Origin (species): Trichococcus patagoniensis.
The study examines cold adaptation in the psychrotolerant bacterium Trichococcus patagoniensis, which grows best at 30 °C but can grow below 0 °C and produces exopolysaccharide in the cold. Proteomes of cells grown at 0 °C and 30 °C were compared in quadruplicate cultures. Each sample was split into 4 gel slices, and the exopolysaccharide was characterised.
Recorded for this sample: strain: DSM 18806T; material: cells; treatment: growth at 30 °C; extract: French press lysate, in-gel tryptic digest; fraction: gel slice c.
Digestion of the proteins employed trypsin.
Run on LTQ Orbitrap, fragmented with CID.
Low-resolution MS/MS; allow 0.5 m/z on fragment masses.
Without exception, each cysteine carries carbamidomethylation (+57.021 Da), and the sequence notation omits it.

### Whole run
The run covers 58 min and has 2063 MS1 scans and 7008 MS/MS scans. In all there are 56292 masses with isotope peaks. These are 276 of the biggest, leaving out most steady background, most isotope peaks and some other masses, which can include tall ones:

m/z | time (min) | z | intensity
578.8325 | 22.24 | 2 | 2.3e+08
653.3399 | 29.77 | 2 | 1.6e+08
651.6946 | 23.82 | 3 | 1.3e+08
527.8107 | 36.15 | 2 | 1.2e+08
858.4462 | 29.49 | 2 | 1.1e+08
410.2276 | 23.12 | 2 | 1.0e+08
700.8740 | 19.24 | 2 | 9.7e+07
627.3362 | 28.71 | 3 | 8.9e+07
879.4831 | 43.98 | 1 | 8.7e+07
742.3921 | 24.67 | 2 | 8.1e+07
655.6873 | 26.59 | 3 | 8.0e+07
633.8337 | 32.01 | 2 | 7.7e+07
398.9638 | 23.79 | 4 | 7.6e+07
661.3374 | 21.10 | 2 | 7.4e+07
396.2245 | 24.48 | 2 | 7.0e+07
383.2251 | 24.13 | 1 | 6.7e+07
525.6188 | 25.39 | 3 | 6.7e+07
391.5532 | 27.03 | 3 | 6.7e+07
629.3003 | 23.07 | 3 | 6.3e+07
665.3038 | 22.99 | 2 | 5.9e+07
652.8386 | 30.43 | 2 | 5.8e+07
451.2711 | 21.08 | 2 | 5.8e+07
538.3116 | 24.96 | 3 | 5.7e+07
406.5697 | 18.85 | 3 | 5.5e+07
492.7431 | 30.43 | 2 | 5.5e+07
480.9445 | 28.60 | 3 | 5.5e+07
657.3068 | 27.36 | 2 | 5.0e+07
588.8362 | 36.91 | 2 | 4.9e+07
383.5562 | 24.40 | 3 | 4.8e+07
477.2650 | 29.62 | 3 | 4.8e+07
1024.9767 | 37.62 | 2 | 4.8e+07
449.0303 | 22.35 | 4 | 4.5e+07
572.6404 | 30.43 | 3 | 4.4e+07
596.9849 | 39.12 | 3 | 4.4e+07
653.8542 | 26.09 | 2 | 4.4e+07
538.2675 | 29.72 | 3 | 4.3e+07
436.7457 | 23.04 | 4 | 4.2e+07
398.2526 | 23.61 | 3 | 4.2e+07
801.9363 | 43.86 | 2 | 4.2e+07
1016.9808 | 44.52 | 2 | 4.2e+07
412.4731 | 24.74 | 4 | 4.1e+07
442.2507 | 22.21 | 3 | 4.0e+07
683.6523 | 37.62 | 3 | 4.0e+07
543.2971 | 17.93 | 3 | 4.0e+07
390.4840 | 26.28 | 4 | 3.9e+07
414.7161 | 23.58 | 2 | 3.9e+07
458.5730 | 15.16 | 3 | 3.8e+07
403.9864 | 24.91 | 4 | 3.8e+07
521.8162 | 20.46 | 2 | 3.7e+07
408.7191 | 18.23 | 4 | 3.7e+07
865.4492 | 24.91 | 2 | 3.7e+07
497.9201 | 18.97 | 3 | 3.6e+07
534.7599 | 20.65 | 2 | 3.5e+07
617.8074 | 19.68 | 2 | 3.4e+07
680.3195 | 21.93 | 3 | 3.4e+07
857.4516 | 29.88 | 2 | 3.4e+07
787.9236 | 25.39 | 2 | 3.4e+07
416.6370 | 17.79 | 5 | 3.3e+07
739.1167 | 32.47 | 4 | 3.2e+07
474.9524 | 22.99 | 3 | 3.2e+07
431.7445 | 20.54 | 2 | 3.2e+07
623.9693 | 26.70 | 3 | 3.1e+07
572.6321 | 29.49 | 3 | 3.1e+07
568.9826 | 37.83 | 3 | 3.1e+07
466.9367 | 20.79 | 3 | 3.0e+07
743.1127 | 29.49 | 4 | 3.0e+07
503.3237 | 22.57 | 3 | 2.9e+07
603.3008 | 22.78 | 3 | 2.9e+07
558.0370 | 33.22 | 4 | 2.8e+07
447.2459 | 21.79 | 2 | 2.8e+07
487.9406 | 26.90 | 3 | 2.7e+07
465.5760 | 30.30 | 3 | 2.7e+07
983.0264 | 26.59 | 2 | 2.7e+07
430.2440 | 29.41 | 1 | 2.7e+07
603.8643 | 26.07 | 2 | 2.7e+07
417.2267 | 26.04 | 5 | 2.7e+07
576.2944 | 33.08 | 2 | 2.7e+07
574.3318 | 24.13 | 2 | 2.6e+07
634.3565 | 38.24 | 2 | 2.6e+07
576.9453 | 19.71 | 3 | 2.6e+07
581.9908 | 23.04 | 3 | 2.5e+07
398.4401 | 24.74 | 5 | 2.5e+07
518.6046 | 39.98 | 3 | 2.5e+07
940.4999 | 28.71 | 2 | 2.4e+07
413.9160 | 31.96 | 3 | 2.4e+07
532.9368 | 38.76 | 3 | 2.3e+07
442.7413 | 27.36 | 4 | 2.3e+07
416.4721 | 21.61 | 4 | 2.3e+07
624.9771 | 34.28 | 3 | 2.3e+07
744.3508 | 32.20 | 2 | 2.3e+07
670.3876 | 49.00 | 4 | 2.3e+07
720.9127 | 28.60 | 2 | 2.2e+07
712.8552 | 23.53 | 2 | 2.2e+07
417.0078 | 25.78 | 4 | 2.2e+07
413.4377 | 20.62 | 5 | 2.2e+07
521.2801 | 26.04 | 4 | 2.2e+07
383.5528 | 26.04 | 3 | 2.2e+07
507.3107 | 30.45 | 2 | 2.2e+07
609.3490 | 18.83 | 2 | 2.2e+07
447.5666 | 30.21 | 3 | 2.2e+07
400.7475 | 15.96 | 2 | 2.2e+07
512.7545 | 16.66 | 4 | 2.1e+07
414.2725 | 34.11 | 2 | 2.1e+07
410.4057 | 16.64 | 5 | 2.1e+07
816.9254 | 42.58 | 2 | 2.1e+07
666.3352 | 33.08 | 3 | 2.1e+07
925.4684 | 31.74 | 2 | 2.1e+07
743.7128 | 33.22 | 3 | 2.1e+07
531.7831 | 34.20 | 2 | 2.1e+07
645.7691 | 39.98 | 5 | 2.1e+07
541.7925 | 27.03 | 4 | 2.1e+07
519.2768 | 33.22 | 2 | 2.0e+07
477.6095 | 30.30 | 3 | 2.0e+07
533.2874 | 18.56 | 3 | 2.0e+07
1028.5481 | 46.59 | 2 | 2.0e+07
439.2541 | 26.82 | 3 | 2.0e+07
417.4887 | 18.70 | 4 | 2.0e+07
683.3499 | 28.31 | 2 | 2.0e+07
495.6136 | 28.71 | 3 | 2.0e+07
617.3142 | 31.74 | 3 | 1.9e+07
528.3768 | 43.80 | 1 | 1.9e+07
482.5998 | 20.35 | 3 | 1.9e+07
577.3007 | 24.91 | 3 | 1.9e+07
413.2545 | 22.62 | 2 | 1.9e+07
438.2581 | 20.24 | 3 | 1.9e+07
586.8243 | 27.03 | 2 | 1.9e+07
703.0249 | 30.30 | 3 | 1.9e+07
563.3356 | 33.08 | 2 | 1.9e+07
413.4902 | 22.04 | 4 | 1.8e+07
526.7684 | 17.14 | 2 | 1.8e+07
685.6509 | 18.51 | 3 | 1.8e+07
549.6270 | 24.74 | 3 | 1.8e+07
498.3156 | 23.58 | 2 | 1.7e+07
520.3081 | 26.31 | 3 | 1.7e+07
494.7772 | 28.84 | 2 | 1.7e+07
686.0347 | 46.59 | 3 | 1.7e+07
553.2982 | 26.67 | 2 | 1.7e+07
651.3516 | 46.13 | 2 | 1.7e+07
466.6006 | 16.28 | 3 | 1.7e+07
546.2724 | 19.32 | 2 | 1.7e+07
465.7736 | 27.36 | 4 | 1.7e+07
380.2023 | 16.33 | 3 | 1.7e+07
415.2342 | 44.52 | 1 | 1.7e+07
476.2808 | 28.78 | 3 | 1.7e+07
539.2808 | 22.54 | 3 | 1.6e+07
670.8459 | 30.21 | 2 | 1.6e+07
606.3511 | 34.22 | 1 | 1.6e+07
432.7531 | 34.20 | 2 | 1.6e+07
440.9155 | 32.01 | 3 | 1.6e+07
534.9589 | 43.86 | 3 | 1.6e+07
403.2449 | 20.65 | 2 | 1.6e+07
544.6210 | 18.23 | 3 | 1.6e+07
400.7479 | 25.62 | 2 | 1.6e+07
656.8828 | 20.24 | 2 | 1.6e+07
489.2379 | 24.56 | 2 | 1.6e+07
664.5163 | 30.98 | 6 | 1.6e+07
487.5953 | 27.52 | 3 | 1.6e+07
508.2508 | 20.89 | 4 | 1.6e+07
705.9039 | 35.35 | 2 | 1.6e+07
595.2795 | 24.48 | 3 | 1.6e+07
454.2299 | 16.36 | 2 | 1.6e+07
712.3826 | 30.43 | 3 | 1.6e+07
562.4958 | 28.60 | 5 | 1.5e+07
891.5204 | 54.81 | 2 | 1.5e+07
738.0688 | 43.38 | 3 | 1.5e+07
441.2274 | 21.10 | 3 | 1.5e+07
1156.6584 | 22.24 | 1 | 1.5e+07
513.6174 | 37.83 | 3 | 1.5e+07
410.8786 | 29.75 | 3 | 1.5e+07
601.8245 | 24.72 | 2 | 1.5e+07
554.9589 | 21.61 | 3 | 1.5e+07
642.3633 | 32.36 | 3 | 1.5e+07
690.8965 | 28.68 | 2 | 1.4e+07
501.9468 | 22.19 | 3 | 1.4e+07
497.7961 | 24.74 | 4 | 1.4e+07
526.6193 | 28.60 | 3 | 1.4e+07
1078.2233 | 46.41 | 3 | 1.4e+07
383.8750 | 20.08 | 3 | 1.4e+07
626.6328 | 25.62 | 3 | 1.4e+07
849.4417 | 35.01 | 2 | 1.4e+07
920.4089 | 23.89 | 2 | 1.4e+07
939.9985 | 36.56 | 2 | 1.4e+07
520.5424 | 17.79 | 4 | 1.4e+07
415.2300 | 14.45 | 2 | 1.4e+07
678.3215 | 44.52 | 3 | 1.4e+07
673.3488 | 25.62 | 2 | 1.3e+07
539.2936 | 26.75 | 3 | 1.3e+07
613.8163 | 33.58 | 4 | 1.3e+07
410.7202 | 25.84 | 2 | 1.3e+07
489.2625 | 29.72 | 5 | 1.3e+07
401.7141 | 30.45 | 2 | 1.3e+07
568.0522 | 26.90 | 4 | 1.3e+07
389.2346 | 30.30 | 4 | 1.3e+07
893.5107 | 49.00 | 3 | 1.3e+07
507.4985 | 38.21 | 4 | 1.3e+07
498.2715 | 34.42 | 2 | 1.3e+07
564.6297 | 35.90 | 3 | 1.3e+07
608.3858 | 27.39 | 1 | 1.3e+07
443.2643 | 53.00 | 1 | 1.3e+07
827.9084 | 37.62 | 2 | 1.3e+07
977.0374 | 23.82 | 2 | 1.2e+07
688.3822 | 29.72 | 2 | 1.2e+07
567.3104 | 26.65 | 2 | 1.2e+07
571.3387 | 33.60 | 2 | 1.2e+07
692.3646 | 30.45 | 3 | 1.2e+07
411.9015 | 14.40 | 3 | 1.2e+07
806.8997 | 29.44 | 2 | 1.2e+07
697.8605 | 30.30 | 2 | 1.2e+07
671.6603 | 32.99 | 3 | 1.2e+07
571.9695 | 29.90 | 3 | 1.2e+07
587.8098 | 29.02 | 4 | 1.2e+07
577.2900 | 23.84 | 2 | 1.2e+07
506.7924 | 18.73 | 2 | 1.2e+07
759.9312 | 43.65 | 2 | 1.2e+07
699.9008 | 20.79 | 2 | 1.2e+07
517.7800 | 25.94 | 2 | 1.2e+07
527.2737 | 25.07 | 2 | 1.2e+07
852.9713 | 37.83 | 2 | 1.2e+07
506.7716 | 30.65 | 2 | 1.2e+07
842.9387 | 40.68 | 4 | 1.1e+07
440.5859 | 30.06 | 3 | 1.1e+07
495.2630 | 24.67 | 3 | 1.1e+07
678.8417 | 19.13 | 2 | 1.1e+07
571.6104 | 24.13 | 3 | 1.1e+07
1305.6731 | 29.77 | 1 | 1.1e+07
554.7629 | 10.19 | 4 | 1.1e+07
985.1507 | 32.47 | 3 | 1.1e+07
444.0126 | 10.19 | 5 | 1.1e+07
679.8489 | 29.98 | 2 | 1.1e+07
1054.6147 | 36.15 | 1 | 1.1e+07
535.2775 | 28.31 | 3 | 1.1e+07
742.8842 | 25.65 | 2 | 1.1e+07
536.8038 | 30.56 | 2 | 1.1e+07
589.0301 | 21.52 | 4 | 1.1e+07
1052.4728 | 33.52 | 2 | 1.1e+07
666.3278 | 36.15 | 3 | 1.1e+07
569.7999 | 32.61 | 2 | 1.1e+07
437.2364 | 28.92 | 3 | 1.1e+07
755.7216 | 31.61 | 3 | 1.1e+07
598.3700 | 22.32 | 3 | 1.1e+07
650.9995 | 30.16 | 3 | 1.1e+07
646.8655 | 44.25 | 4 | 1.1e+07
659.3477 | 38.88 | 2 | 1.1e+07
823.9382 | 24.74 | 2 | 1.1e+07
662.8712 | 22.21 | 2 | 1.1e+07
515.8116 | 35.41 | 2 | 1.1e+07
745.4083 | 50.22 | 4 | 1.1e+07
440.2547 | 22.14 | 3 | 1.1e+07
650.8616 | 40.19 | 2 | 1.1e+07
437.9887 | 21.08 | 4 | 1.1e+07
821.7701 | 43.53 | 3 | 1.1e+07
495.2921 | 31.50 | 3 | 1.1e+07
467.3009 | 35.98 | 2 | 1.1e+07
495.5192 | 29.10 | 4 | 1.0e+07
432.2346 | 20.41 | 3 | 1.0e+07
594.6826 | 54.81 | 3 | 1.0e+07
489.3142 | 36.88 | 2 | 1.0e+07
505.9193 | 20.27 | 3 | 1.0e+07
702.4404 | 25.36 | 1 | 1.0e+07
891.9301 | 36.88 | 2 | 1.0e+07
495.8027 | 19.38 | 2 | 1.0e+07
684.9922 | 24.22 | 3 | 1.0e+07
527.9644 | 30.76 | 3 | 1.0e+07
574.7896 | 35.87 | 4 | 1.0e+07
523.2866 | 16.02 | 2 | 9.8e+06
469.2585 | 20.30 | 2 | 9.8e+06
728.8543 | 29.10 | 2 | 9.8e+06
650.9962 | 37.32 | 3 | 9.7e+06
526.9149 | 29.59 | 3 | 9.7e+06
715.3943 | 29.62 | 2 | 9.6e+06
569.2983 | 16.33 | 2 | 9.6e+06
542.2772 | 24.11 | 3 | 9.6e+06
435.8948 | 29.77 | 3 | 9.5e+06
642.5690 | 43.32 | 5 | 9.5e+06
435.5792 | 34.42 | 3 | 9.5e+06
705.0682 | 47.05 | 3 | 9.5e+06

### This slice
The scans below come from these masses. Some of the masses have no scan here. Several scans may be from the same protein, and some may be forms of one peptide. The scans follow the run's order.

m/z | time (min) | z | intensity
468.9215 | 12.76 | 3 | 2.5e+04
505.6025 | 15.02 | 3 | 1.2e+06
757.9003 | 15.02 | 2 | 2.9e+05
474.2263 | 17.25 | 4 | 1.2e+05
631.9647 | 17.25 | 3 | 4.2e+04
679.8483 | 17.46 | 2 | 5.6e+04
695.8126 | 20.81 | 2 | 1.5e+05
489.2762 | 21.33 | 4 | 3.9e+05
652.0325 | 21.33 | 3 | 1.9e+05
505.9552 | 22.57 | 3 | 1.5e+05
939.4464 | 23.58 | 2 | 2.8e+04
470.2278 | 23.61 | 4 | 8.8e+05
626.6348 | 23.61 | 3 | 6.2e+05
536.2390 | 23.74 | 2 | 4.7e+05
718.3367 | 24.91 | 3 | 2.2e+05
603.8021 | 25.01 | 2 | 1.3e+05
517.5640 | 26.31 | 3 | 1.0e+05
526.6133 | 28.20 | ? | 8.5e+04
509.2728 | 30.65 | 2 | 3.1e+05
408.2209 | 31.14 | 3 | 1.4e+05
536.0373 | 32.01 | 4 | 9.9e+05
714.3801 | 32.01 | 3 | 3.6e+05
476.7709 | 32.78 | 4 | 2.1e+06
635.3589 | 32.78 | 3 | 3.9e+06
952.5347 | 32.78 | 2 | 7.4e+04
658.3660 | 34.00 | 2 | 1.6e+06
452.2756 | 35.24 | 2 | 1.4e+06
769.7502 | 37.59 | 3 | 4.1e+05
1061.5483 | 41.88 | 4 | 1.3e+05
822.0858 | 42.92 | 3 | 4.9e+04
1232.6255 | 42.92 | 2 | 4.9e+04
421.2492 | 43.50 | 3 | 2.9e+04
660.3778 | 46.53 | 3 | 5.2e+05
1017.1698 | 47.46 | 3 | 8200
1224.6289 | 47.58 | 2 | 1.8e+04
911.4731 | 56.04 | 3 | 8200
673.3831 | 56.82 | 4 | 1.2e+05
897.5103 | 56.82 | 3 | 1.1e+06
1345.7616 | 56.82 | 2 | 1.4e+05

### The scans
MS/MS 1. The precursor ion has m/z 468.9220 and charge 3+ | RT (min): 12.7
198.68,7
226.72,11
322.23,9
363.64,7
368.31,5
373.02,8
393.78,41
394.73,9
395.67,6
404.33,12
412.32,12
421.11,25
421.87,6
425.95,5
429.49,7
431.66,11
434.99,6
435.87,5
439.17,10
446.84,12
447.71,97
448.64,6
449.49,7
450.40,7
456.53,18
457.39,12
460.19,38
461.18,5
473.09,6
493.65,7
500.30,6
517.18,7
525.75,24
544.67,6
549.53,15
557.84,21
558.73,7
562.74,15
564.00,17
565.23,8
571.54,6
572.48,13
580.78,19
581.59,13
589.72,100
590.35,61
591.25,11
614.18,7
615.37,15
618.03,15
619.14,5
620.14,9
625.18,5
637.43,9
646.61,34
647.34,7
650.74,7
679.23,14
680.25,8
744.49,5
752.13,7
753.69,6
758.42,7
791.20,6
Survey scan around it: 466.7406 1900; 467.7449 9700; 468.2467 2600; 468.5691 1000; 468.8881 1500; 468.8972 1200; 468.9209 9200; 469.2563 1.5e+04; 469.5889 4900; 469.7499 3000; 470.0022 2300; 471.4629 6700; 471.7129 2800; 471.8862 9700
Explained peaks: 322.23: y2 | 679.23: y5 | 404.33: y6++ | 525.75: y8++ | 589.72: y9++ | 393.78: y9+++ | 646.61: y10++ | 421.11: b7++ | 412.32: b7-H2O++
Proposed sequence: LLKDKQDELM[+15.9949]R [0.99]

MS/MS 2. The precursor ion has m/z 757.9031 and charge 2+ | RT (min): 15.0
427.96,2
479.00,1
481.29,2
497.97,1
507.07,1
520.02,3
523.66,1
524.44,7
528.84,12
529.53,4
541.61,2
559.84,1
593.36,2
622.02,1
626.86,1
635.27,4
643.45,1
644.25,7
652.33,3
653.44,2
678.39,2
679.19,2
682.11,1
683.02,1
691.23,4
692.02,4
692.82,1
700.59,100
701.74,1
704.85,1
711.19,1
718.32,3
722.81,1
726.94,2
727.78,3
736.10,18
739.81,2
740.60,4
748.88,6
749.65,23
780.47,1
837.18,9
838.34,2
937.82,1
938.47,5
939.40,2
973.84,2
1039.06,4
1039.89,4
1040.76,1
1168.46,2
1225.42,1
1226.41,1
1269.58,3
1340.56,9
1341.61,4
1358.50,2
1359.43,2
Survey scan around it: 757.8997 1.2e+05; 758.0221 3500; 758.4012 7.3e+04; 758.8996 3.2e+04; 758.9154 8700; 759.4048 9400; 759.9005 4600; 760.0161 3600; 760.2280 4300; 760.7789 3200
Explained peaks: 528.84: y9++ | 593.36: y10++ | 700.59: y12++ | 718.32: b7 | 1340.56: b12 | 524.44: y4-NH3 | 652.33: y5-NH3 | 938.47: y8-NH3 | 1269.58: y11-NH3 | 748.88: precursor-H2O++ | 939.40: y8-NH3 M+1 | 1341.61: b12 M+1
Proposed sequence: DITETTGQQPIRR [0.99]

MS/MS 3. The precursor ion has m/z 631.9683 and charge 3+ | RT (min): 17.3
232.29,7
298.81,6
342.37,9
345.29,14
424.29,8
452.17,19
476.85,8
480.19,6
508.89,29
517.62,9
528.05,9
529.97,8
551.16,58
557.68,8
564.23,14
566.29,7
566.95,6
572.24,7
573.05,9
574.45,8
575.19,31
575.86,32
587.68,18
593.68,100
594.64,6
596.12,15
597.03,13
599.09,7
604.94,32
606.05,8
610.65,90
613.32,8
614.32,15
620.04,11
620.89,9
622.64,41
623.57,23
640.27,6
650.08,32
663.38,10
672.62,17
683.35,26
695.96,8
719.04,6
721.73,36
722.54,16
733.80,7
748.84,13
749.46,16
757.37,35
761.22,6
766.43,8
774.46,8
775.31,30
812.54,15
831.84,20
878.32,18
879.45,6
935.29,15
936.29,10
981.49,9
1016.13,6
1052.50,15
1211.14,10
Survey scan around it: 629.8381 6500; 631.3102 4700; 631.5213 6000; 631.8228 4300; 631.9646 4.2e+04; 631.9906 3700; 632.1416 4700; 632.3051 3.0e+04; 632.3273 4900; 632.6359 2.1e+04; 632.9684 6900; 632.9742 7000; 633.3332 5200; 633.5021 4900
Explained peaks: 232.29: y2 | 345.29: y3 | 596.12: y6 | 298.81: y6++ | 683.35: y7 | 342.37: y7++ | 812.54: y8 | 480.19: y9++ | 508.89: y10++ | 573.05: y11++ | 622.64: y12++ | 672.62: y13++ | 721.73: y14++ | 757.37: y15++ | 593.68: y18+++ | 452.17: b5 | 551.16: b6 | 749.46: b8 | 878.32: b9 | 935.29: b10 | 775.31: b16++ | 831.84: b17++ | 564.23: y11-H2O++ | 663.38: y13-H2O++ | 766.43: b16-H2O++ | 650.08: b13++ or b7 | 879.45: b9 M+1 | 936.29: b10 M+1
Proposed sequence: DGAHAVVVEGM[+15.9949]ESGGHIGR [0.99]

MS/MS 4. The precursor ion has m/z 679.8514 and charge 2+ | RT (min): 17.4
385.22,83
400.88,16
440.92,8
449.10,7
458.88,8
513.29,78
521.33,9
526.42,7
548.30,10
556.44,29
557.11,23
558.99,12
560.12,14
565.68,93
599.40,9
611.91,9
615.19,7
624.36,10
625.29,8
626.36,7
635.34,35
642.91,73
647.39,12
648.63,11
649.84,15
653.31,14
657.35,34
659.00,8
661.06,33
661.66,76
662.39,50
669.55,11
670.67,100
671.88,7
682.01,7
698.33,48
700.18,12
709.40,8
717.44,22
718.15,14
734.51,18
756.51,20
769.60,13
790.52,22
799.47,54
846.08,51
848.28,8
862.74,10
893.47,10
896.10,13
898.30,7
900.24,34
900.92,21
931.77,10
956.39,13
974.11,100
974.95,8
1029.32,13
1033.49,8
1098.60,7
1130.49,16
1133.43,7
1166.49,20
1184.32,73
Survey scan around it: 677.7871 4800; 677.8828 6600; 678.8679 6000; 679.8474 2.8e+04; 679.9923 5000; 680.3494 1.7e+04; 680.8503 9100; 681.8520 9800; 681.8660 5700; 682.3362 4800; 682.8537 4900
Explained peaks: 385.22: y3 | 513.29: y4 | 698.33: y6 | 799.47: y7 | 900.24: y8 | 1029.32: y9 | 1130.49: y10 | 565.68: y10++ | 560.12: b5 | 661.06: b6 | 718.15: b7 | 846.08: b8 | 1184.32: b11 | 624.36: y5-NH3 | 700.18: b7-H2O | 956.39: b9-H2O | 1166.49: b11-H2O | 670.67: precursor-H2O++
Proposed sequence: DITETTGQQPIR [0.99]

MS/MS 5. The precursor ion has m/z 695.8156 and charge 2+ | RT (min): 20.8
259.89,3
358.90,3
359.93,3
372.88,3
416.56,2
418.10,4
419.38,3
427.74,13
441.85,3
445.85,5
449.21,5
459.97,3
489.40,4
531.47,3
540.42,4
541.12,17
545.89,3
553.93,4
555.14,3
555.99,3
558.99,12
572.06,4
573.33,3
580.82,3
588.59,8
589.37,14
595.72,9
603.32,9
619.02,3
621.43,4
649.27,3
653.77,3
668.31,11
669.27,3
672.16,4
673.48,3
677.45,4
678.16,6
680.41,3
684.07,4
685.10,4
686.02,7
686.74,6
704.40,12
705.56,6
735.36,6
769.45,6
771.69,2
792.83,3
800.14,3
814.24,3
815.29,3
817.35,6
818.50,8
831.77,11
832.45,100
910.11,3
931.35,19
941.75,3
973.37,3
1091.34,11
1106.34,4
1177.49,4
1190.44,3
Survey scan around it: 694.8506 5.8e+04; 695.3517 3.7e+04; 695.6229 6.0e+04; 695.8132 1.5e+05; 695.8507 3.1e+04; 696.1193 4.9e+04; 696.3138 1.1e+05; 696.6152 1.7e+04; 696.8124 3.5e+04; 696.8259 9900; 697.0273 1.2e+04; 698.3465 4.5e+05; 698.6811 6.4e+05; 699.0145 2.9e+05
Explained peaks: 449.21: y3 | 735.36: y6 | 832.45: y7 | 931.35: y8 | 1091.34: y9 | 1190.44: y10 | 595.72: y10++ | 558.99: b5 | 603.32: y5-H2O | 814.24: y7-H2O | 815.29: y7-NH3 | 541.12: b5-H2O
Proposed sequence: ISVCVPNGDCNR [0.99]

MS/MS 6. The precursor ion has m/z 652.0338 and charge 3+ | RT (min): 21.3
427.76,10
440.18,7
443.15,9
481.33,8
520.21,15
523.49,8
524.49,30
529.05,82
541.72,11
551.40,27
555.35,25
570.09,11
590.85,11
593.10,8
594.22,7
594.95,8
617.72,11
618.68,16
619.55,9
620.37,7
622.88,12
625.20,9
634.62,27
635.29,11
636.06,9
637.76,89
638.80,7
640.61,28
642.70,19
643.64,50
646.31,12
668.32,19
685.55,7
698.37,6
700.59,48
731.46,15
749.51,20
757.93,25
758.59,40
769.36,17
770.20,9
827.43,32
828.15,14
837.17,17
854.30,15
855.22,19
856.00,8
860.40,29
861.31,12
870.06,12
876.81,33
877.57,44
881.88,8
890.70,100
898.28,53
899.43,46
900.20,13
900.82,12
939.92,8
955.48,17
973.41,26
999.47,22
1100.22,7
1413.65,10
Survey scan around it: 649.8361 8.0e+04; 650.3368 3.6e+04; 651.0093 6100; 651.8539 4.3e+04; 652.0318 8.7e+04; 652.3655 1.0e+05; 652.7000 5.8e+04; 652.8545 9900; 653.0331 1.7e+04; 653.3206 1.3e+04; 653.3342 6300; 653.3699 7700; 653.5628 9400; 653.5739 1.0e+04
Compared with scan 2, the neutral mass is about 439.29 Da heavier. Shared peaks include that scan's y9++, y10++ and y12++.
Explained peaks: 854.30: y7 | 427.76: y7++ | 955.48: y8 | 529.05: y9++ | 593.10: y10++ | 700.59: y12++ | 757.93: y13++ | 590.85: y15+++ | 440.18: b4 | 555.35: b5 | 668.32: b6 | 769.36: b7 | 898.28: b8 | 999.47: b9 | 1413.65: b13 | 890.70: b16++ | 541.72: b10-H2O++ | 698.37: b13-H2O++ | 643.64: y11++ or b12++ | 770.20: b7 M+1
Proposed sequence: ALVRDITETTGQQPIRR [0.99]

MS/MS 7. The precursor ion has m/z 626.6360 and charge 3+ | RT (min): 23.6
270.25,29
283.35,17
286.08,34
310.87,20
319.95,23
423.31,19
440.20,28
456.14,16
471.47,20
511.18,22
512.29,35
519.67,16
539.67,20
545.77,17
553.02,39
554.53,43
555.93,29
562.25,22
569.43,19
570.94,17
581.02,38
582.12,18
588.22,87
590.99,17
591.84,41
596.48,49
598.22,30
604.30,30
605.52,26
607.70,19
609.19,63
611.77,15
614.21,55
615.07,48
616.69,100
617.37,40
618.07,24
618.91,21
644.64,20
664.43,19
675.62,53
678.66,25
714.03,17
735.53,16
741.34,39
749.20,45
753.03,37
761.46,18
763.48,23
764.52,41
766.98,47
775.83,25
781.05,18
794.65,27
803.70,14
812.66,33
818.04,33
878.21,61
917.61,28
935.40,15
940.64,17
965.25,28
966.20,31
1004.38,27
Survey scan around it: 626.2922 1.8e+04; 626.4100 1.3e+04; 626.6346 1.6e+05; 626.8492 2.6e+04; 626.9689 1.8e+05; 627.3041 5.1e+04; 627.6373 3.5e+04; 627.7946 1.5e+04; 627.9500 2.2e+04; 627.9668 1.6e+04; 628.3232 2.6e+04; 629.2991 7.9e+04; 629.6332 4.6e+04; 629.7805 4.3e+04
Relative to scan 3, this peptide measures about 16.00 Da lighter. Shared peaks include that scan's b10 and y6. Shifted by that mass, divided by the ion's charge: that scan's y13++ to 664.43, y14++ to 714.03.
Explained peaks: 270.25: y5++ | 596.48: y6 | 664.43: y13++ | 714.03: y14++ | 818.04: y16++ | 545.77: y16+++ | 569.43: y17+++ | 440.20: b9++ | 935.40: b10 | 598.22: b12++ | 749.20: y15++ or b8
Proposed sequence: DGAHAVVVEGMESGGHIGR [0.99]

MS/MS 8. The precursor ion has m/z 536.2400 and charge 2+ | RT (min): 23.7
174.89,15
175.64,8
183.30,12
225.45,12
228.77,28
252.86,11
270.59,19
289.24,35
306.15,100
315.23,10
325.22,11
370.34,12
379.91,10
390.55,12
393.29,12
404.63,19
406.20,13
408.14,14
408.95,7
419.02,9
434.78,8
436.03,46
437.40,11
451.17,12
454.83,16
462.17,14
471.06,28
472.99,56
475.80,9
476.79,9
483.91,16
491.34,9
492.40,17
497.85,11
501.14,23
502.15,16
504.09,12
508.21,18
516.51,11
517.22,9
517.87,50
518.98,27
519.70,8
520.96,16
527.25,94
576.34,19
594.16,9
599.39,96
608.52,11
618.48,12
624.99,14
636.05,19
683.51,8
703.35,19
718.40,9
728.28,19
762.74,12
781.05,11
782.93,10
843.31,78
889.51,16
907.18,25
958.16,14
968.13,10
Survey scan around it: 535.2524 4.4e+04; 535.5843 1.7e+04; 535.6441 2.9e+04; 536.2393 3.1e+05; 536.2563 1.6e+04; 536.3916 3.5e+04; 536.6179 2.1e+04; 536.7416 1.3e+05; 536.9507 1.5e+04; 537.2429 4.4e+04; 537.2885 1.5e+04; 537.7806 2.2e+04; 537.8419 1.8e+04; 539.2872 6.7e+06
Explained peaks: 174.89: y1 | 289.24: y2 | 436.03: y3 | 599.39: y4 | 728.28: y5 | 843.31: y6 | 958.16: y7 | 472.99: b4 | 636.05: b5 | 527.25: precursor-H2O++
Proposed sequence: LDDEYFNR [0.99]

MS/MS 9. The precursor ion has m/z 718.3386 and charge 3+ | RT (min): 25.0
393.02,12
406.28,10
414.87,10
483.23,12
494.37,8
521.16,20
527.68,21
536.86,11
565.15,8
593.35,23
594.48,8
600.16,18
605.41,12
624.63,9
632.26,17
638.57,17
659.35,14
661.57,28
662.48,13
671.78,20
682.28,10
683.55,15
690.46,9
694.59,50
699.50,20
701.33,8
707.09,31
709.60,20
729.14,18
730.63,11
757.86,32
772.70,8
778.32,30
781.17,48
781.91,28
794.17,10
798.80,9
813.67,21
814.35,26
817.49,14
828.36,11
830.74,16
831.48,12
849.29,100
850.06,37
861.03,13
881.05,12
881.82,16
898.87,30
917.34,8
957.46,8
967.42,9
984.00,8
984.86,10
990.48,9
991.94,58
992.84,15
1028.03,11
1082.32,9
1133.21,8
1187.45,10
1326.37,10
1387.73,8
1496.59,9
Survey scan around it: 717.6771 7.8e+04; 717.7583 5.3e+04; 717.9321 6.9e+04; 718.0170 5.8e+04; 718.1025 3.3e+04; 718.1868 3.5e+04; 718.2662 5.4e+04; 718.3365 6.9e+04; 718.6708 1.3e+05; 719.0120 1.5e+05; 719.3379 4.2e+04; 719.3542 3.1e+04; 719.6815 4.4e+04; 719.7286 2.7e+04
Explained peaks: 600.16: y5 | 671.78: y11++ | 729.14: y12++ | 778.32: y13++ | 814.35: y14++ | 849.29: y15++ | 898.87: y16++ | 991.94: y18++
Proposed sequence: VADAVAAVNM[+15.9949]ADFM[+15.9949]DKEPAR [0.90]

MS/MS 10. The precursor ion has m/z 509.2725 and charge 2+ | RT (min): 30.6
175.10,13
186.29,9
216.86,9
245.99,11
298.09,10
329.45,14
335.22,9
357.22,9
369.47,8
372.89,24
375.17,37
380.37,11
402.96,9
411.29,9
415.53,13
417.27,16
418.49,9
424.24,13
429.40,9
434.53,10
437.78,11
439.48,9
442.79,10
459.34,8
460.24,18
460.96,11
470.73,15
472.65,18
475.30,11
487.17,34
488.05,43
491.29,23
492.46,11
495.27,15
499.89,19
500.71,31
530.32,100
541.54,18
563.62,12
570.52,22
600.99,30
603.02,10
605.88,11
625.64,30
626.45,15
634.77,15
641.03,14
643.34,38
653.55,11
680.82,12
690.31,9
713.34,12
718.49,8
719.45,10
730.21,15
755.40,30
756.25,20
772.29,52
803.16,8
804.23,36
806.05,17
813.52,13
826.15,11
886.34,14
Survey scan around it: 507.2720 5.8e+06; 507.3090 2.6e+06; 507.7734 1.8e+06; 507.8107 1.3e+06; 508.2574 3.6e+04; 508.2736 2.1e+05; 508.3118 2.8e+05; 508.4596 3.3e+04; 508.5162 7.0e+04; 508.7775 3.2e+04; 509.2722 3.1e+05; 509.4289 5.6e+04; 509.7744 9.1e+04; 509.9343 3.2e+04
Explained peaks: 175.10: y1 | 417.27: y3 | 530.32: y4 | 643.34: y5 | 772.29: y6 | 886.34: y7 | 245.99: b2 | 375.17: b3 | 488.05: b4 | 730.21: b6
Proposed sequence: MNEIIELR [0.99]

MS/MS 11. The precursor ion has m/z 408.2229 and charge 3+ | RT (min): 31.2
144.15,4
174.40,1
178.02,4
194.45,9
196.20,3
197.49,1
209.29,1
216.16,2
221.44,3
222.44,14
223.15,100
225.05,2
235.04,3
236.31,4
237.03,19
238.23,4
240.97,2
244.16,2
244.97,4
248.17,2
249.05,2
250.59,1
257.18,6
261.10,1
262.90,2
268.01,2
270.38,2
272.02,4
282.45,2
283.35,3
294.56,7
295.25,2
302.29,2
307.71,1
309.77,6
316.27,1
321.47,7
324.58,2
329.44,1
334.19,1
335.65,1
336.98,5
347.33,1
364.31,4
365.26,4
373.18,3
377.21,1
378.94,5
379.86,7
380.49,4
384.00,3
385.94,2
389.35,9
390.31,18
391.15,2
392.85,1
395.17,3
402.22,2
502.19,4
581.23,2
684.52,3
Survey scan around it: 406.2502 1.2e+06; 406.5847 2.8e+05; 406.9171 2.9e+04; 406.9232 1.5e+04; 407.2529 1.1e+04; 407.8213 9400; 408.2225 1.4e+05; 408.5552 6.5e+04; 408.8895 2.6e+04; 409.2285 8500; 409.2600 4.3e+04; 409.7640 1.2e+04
Explained peaks: no assignments
Proposed sequence: no reliable match

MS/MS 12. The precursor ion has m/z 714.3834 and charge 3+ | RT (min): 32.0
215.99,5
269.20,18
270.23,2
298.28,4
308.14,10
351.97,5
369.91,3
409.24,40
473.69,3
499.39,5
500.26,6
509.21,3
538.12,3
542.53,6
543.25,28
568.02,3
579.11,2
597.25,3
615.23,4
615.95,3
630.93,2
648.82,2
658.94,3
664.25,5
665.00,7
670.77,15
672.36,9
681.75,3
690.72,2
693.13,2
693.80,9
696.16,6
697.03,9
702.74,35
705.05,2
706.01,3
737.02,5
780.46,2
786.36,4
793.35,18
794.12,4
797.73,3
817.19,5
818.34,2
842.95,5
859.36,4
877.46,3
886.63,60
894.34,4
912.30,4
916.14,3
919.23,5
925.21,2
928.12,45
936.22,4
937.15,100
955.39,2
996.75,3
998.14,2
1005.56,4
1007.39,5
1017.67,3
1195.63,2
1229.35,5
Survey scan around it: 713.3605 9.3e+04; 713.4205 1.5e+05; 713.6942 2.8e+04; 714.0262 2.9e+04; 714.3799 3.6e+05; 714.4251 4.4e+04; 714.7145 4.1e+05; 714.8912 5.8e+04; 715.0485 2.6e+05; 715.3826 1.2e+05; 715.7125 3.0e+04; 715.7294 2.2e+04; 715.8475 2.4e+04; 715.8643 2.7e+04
Explained peaks: 409.24: y7++ | 1017.67: y9 | 672.36: y12++ | 737.02: y13++ | 793.35: y14++ | 842.95: y15++ | 886.63: y16++ | 937.15: y17++ | 1005.56: y18++ | 670.77: y18+++ | 269.20: b2 | 912.30: b8 | 998.14: b18++ | 928.12: y17-H2O++ | 780.46: b7-H2O
Proposed sequence: MHTSVLENPDSISQTILKK [0.99]

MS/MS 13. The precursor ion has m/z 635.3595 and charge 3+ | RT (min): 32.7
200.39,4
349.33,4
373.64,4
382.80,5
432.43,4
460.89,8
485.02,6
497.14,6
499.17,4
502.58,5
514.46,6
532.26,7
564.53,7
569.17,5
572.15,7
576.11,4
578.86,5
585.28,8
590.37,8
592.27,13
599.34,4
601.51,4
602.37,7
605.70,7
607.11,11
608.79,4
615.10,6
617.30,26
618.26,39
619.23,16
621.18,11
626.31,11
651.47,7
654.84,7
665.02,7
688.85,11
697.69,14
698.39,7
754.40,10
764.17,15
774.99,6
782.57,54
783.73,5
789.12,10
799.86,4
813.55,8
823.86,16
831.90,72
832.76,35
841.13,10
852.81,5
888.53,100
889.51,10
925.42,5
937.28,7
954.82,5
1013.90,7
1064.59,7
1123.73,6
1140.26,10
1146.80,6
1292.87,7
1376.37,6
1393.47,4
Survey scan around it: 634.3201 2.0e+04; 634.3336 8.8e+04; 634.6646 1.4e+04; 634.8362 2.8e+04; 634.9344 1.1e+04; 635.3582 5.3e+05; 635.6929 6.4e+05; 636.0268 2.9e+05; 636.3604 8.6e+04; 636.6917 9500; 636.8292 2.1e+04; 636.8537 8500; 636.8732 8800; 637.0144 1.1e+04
Explained peaks: 764.17: y6 | 532.26: y9++ | 1393.47: y12 | 697.69: y12++ | 782.57: y14++ | 831.90: y15++ | 888.53: y16++ | 841.13: b8 | 1140.26: b11 | 618.26: b12-H2O++
Proposed sequence: KIVGLTNDAEVLNSFRK [0.99]

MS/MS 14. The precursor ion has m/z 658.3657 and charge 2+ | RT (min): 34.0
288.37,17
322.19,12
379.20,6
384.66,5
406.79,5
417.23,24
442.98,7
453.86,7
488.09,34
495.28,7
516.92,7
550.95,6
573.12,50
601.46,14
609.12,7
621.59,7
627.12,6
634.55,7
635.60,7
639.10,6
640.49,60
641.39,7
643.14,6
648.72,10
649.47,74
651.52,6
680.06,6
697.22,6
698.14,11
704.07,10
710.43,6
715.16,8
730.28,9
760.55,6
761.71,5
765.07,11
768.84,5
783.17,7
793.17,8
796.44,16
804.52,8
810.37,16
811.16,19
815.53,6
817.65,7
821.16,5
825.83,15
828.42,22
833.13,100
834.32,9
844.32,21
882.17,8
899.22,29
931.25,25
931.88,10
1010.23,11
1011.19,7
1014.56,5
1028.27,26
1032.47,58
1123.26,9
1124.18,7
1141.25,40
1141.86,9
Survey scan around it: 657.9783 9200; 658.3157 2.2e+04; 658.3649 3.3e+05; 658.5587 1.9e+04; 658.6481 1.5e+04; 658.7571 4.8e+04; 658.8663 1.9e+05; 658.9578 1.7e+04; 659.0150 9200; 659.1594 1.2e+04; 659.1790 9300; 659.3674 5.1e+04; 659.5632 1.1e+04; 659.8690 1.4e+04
Explained peaks: 417.23: y3 | 488.09: y4 | 601.46: y5 | 730.28: y6 | 844.32: y7 | 931.25: y8 | 1032.47: y9 | 573.12: y10++ | 715.16: b7 | 828.42: b8 | 899.22: b9 | 1028.27: b10 | 1141.25: b11 | 697.22: b7-H2O | 698.14: b7-NH3 | 810.37: b8-H2O | 811.16: b8-NH3 | 649.47: precursor-H2O++
Proposed sequence: GLLTSNEIAEIR [0.99]

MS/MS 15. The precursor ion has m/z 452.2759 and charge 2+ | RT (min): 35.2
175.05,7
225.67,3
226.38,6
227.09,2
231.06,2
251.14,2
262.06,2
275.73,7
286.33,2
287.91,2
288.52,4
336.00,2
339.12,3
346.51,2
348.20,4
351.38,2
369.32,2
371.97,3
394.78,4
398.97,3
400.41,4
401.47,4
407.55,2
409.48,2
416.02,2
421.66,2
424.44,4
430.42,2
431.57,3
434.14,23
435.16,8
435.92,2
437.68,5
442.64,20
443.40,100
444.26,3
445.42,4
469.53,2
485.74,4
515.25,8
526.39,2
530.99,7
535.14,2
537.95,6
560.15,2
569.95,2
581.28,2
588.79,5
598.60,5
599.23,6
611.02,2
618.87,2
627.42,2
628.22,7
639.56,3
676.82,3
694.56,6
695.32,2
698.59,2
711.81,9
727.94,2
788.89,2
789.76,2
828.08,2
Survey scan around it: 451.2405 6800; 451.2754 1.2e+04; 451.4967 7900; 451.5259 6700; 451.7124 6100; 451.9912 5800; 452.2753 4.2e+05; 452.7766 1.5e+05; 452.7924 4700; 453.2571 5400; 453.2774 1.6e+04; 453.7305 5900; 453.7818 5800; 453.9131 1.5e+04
Explained peaks: 175.05: y1 | 515.25: y4 | 628.22: y5 | 599.23: b5-NH3 | 443.40: precursor-H2O++
Proposed sequence: QFINLIR [0.65]

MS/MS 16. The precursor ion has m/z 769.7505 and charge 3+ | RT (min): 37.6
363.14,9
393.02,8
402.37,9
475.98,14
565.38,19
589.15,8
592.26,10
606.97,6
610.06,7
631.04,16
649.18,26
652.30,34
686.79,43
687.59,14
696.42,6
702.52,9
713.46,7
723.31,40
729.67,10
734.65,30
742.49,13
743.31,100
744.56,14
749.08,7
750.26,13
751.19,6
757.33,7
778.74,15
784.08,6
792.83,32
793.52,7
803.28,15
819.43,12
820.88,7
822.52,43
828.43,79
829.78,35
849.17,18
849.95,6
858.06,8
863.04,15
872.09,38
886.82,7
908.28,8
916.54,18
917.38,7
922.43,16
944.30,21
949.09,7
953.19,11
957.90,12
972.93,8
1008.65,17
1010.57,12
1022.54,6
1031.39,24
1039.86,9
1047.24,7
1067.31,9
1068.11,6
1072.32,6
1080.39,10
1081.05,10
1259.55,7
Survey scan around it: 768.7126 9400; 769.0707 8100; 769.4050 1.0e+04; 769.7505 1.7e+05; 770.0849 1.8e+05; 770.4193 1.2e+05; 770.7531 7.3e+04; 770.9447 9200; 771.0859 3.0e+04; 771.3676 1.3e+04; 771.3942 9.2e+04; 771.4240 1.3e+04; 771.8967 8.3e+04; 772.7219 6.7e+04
Explained peaks: 402.37: y3 | 565.38: y4 | 652.30: y5 | 723.31: y6 | 822.52: y7 | 631.04: y11++ | 803.28: y14++ | 916.54: y16++ | 972.93: y17++ | 649.18: y17+++ | 1008.65: y18++ | 363.14: b3 | 589.15: b5 | 1259.55: b11 | 686.79: b12++ | 743.31: b13++ | 792.83: b14++ | 828.43: b15++ | 872.09: b16++ | 1010.57: b18++ | 1067.31: b19++ | 734.65: b13-H2O++ | 784.08: b14-H2O++ | 819.43: b15-H2O++ | 863.04: b16-H2O++
Proposed sequence: YQAIINKESPDLIVASYNLR [0.99]

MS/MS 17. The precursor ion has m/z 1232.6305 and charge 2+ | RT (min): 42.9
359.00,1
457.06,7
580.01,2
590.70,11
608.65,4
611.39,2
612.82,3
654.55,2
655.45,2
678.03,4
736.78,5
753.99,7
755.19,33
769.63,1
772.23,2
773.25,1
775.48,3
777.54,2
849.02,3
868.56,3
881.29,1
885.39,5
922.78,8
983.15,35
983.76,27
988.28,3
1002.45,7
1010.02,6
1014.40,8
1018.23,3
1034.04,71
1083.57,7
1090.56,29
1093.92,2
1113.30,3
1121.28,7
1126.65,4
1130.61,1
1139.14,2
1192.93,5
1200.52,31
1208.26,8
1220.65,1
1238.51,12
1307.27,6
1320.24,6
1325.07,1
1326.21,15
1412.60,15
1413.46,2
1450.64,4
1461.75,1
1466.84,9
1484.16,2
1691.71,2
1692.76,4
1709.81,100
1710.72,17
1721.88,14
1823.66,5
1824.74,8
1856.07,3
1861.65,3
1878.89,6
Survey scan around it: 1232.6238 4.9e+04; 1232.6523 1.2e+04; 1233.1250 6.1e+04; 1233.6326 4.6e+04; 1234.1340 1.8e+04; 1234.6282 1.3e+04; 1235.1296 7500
Explained peaks: 359.00: y3 | 772.23: y6 | 885.39: y7 | 1014.40: y8 | 1412.60: y12 | 1709.81: y15 | 1034.04: y18++ | 1090.56: y19++ | 755.19: b7 | 1238.51: b12 | 1450.64: b14 | 1692.76: b16 | 1878.89: b17 | 1691.71: y15-H2O | 773.25: y6 M+1 | 1413.46: y12 M+1 | 1710.72: y15 M+1
Proposed sequence: VANLPIM[+15.9949]PEASVPDEIWQVDPK [0.99]

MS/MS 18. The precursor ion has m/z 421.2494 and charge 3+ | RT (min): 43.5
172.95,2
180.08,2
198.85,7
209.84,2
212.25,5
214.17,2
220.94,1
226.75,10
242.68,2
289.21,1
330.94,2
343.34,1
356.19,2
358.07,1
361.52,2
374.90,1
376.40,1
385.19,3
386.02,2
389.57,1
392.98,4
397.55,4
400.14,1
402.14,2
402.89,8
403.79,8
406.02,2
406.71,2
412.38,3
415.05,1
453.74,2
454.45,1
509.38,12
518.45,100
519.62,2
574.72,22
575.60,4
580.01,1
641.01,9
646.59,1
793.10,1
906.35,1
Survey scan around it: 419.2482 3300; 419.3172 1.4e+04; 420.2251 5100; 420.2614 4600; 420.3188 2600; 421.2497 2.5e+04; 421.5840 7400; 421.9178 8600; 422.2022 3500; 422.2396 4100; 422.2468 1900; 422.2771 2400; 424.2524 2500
Explained peaks: 397.55: y6++ | 453.74: y7++ | 518.45: y8++ | 574.72: y9++ | 509.38: y8-H2O++
Proposed sequence: LLELFNAWKK [0.99]

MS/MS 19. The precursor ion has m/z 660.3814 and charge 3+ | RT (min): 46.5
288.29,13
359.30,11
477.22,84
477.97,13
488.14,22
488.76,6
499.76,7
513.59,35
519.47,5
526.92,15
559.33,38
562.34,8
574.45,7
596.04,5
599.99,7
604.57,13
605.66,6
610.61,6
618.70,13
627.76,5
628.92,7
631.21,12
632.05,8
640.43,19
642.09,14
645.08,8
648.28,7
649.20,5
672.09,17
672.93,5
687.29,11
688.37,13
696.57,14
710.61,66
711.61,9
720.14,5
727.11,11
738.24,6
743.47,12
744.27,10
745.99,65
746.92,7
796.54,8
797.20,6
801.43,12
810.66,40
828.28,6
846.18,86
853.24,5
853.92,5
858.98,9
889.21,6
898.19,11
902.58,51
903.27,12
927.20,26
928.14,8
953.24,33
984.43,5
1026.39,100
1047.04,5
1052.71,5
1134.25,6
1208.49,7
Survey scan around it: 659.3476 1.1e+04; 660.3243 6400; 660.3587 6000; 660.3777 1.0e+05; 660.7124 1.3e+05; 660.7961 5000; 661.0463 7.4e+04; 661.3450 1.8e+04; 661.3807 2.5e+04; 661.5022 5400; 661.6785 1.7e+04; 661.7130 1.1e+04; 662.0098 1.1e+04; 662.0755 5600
Explained peaks: 288.29: y2 | 359.30: y3 | 488.14: y4 | 559.33: y5 | 672.09: y6 | 743.47: y7 | 953.24: y9 | 477.22: y9++ | 1052.71: y10 | 526.92: y10++ | 927.20: b9 | 1026.39: b10 | 513.59: b10++ | 562.34: b11++ | 618.70: b12++ | 710.61: b14++ | 745.99: b15++ | 810.66: b16++ | 846.18: b17++ | 902.58: b18++ | 727.11: y14++ or b7 | 672.93: y6 M+1 | 928.14: b9 M+1
Proposed sequence: AKVVEAEAEVPLALAEALR [0.99]

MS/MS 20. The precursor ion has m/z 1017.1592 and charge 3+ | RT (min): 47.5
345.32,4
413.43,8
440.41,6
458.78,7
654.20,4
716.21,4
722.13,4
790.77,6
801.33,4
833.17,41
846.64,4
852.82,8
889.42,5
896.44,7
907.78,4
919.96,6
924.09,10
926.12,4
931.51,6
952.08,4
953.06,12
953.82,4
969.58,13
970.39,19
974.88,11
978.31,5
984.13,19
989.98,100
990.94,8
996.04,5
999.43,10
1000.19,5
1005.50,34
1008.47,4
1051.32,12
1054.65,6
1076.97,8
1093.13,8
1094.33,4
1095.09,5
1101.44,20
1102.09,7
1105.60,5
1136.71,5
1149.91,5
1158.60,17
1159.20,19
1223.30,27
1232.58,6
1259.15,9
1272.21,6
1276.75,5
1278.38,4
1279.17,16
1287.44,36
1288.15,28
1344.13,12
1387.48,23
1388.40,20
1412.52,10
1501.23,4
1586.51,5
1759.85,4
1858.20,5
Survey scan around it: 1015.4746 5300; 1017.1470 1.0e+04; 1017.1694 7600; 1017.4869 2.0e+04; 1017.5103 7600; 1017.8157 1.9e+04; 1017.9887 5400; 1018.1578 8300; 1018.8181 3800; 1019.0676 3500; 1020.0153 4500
Explained peaks: 440.41: y8++ | 833.17: y15++ | 889.42: y16++ | 969.58: y17++ | 1051.32: y18++ | 1101.44: y19++ | 1158.60: y20++ | 1223.30: y21++ | 1287.44: y22++ | 1344.13: y23++ | 1387.48: y24++ | 974.88: y25+++ | 1105.60: y10-H2O | 1759.85: y16-H2O | 852.82: y22-H2O+++ | 716.21: b6-H2O | 931.51: b8-H2O | 1076.97: b18-H2O++
Proposed sequence: QM[+15.9949]SIEENTYCIPLFIAEDRYASIGGR [0.90]

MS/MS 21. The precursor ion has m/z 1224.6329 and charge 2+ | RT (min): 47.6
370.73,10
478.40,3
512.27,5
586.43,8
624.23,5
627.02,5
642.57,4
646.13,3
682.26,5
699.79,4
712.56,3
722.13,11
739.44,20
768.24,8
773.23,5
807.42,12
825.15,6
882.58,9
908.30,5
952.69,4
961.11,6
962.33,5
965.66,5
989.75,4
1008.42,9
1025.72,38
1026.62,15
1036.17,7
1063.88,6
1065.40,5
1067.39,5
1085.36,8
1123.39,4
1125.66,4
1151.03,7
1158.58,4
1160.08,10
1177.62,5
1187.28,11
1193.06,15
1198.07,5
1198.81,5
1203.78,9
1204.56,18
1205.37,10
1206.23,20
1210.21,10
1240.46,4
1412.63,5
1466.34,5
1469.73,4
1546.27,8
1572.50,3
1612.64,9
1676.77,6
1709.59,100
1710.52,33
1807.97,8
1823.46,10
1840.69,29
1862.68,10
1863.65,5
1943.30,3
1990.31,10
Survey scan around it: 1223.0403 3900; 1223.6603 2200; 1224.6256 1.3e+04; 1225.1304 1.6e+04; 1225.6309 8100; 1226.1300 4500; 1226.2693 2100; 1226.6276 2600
Relative to scan 17, the neutral mass is about 16.00 Da lighter. Shared peaks include that scan's y12 and y15. Shifted by that mass, divided by the ion's charge: scan 17's b7 to 739.44, b16 to 1676.77, b17 to 1862.68, y18++ to 1025.72.
Explained peaks: 586.43: y5 | 1412.63: y12 | 1612.64: y14 | 1709.59: y15 | 1840.69: y16 | 1025.72: y18++ | 739.44: b7 | 1123.39: b11 | 1676.77: b16 | 1862.68: b17 | 722.13: b7-NH3 | 1204.56: b12-H2O | 1008.42: a10 | 1205.37: b12-H2O M+1 | 1710.52: y15 M+1 | 1863.65: b17 M+1
Proposed sequence: VANLPIMPEASVPDEIWQVDPK [0.90]

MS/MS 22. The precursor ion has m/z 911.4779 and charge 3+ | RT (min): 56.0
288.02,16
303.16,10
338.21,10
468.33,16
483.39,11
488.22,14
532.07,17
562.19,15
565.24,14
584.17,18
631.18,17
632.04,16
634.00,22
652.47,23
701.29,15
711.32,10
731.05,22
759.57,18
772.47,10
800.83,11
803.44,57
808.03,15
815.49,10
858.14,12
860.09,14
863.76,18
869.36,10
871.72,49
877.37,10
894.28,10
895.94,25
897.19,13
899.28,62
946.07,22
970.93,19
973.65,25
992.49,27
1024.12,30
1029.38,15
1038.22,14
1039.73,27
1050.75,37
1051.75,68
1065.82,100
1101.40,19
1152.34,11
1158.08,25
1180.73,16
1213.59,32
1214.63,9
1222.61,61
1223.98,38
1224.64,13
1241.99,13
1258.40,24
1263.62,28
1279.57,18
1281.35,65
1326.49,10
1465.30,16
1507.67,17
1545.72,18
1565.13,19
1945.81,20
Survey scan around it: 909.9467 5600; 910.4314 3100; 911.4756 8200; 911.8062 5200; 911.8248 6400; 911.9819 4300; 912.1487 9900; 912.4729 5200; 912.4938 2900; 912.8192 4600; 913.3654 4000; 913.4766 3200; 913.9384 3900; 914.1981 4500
Explained peaks: 488.22: y5 | 701.29: y7 | 565.24: y11++ | 871.72: y17++ | 992.49: y19++ | 1065.82: y20++ | 711.32: y20+++ | 1101.40: y21++ | 1152.34: y22++ | 1223.98: y24++ | 1281.35: y25++ | 860.09: b17++ | 1258.40: b25++ | 584.17: b7-H2O
Proposed sequence: GLDSGTAFEILSIDIADVDVGRNVGAK [0.99]

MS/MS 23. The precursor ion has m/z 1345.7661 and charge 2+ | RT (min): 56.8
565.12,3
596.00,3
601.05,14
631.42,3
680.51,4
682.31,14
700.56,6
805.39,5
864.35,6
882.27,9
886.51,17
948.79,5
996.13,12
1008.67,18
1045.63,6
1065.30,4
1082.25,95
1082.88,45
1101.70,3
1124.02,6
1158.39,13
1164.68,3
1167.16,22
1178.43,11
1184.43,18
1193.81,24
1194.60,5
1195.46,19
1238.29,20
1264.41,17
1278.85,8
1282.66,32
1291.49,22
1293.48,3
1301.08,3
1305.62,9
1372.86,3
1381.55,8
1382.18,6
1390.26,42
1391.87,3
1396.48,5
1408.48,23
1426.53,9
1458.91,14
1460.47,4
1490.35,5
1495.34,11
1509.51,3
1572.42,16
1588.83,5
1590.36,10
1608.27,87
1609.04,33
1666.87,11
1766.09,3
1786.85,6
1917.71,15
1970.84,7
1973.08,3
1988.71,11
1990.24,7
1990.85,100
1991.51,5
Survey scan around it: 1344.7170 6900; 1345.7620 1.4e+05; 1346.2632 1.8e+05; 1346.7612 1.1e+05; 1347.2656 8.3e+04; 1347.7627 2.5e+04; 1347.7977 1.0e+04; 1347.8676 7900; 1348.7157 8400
Explained peaks: 886.51: y10 | 1082.25: y12 | 1195.46: y13 | 1282.66: y14 | 1381.55: y15 | 1666.87: y18 | 1990.85: y21 | 1045.63: y22++ | 1193.81: y25++ | 601.05: b6 | 1238.29: b12 | 1408.48: b14 | 1495.34: b15 | 1917.71: b19 | 1988.71: b20 | 1065.30: y12-NH3 | 1178.43: y13-NH3 | 1264.41: y14-H2O | 1291.49: b13-H2O | 1786.85: b18-H2O | 1970.84: b20-H2O | 682.31: b7-H2O or y15-H2O++ | 996.13: y21++ or a10
Proposed sequence: TTTIALVPQVVDAVSIPVIAAGGIGDGR [0.99]

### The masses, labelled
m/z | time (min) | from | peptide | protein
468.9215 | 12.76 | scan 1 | LLKDKQDELM[+15.9949]R | atpD
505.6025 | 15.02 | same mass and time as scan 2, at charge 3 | DITETTGQQPIRR | Putative pyruvate, phosphate dikinase regulatory protein (A0A2T5IKC6)
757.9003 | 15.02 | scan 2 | DITETTGQQPIRR | Putative pyruvate, phosphate dikinase regulatory protein (A0A2T5IKC6)
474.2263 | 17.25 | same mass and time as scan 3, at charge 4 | DGAHAVVVEGM[+15.9949]ESGGHIGR | Probable nitronate monooxygenase (A0A2T5IKH5)
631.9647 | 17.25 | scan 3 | DGAHAVVVEGM[+15.9949]ESGGHIGR | Probable nitronate monooxygenase (A0A2T5IKH5)
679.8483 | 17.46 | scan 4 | DITETTGQQPIR | Putative pyruvate, phosphate dikinase regulatory protein (A0A2T5IKC6)
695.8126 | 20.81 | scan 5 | ISVCVPNGDCNR | GTP cyclohydrolase 1 type 2 homolog (A0A2T5ILM7)
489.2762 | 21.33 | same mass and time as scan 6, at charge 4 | ALVRDITETTGQQPIRR | Putative pyruvate, phosphate dikinase regulatory protein (A0A2T5IKC6)
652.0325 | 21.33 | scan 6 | ALVRDITETTGQQPIRR | Putative pyruvate, phosphate dikinase regulatory protein (A0A2T5IKC6)
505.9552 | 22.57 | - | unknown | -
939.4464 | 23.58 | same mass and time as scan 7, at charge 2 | DGAHAVVVEGMESGGHIGR | Probable nitronate monooxygenase (A0A2T5IKH5)
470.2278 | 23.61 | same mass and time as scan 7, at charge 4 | DGAHAVVVEGMESGGHIGR | Probable nitronate monooxygenase (A0A2T5IKH5)
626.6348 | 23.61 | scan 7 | DGAHAVVVEGMESGGHIGR | Probable nitronate monooxygenase (A0A2T5IKH5)
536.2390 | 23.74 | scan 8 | LDDEYFNR | Putative pyruvate, phosphate dikinase regulatory protein (A0A2T5IKC6)
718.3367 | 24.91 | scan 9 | VADAVAAVNM[+15.9949]ADFM[+15.9949]DKEPAR | Energy-coupling factor transport system ATP-binding protein (A0A2T5IHE0)
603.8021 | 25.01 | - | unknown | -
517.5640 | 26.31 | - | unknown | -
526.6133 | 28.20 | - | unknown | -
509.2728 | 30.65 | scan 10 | MNEIIELR | Energy-coupling factor transport system ATP-binding protein (A0A2T5IHE0)
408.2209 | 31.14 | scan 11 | unknown | -
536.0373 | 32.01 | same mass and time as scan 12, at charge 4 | MHTSVLENPDSISQTILKK | floA
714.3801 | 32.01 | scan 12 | MHTSVLENPDSISQTILKK | floA
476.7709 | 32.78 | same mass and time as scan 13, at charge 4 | KIVGLTNDAEVLNSFRK | Putative pyruvate, phosphate dikinase regulatory protein (A0A2T5IKC6)
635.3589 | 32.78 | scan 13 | KIVGLTNDAEVLNSFRK | Putative pyruvate, phosphate dikinase regulatory protein (A0A2T5IKC6)
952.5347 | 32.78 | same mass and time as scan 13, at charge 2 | KIVGLTNDAEVLNSFRK | Putative pyruvate, phosphate dikinase regulatory protein (A0A2T5IKC6)
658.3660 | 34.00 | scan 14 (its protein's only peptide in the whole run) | GLLTSNEIAEIR | Putative zinc finger/helix-turn-helix YgiT family protein (A0A2T5IQ58) (rests on one peptide)
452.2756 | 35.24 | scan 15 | QFINLIR (uncertain) | atpD, if the peptide is right
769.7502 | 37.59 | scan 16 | YQAIINKESPDLIVASYNLR | Glycosyltransferase involved in cell wall biosynthesis (A0A2T5IQE4)
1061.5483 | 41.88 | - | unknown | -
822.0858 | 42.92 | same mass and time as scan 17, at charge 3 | VANLPIM[+15.9949]PEASVPDEIWQVDPK | Putative pyruvate, phosphate dikinase regulatory protein (A0A2T5IKC6)
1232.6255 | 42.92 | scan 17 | VANLPIM[+15.9949]PEASVPDEIWQVDPK | Putative pyruvate, phosphate dikinase regulatory protein (A0A2T5IKC6)
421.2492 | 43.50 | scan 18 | LLELFNAWKK | GTP cyclohydrolase 1 type 2 homolog (A0A2T5ILM7)
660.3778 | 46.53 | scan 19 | AKVVEAEAEVPLALAEALR | floA
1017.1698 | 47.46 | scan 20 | QM[+15.9949]SIEENTYCIPLFIAEDRYASIGGR | Uncharacterized protein (A0A2T5IF50)
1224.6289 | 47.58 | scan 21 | VANLPIMPEASVPDEIWQVDPK | Putative pyruvate, phosphate dikinase regulatory protein (A0A2T5IKC6)
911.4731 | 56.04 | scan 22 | GLDSGTAFEILSIDIADVDVGRNVGAK | floA
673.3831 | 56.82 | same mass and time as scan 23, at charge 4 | TTTIALVPQVVDAVSIPVIAAGGIGDGR | Probable nitronate monooxygenase (A0A2T5IKH5)
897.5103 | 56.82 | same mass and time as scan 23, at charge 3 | TTTIALVPQVVDAVSIPVIAAGGIGDGR | Probable nitronate monooxygenase (A0A2T5IKH5)
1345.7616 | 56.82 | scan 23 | TTTIALVPQVVDAVSIPVIAAGGIGDGR | Probable nitronate monooxygenase (A0A2T5IKH5)

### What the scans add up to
- Scans 2, 4, 6, 8, 13, 17 and 21: 6 peptides of Putative pyruvate, phosphate dikinase regulatory protein (C8U37_10937, A0A2T5IKC6). These scans cover residues 96-112, 119-126 and 174-212 of its 278 residues.
- Scans 3, 7 and 23: 2 peptides of Probable nitronate monooxygenase (C8U37_10977, A0A2T5IKH5). These scans cover residues 129-175 of its 319 residues.
- Scans 5 and 18: 2 peptides of GTP cyclohydrolase 1 type 2 homolog (C8U37_10794, A0A2T5ILM7). These scans cover residues 139-150 and 344-353 of its 377 residues.
- Scans 9 and 10: 2 peptides of Energy-coupling factor transport system ATP-binding protein (C8U37_1141, A0A2T5IHE0). These scans cover residues 1-8 and 121-140 of its 279 residues.
- Scans 12, 19 and 22: 3 peptides of Flotillin-like protein FloA (floA, A0A2T5IAC3). These scans cover residues 189-234 and 274-292 of its 328 residues.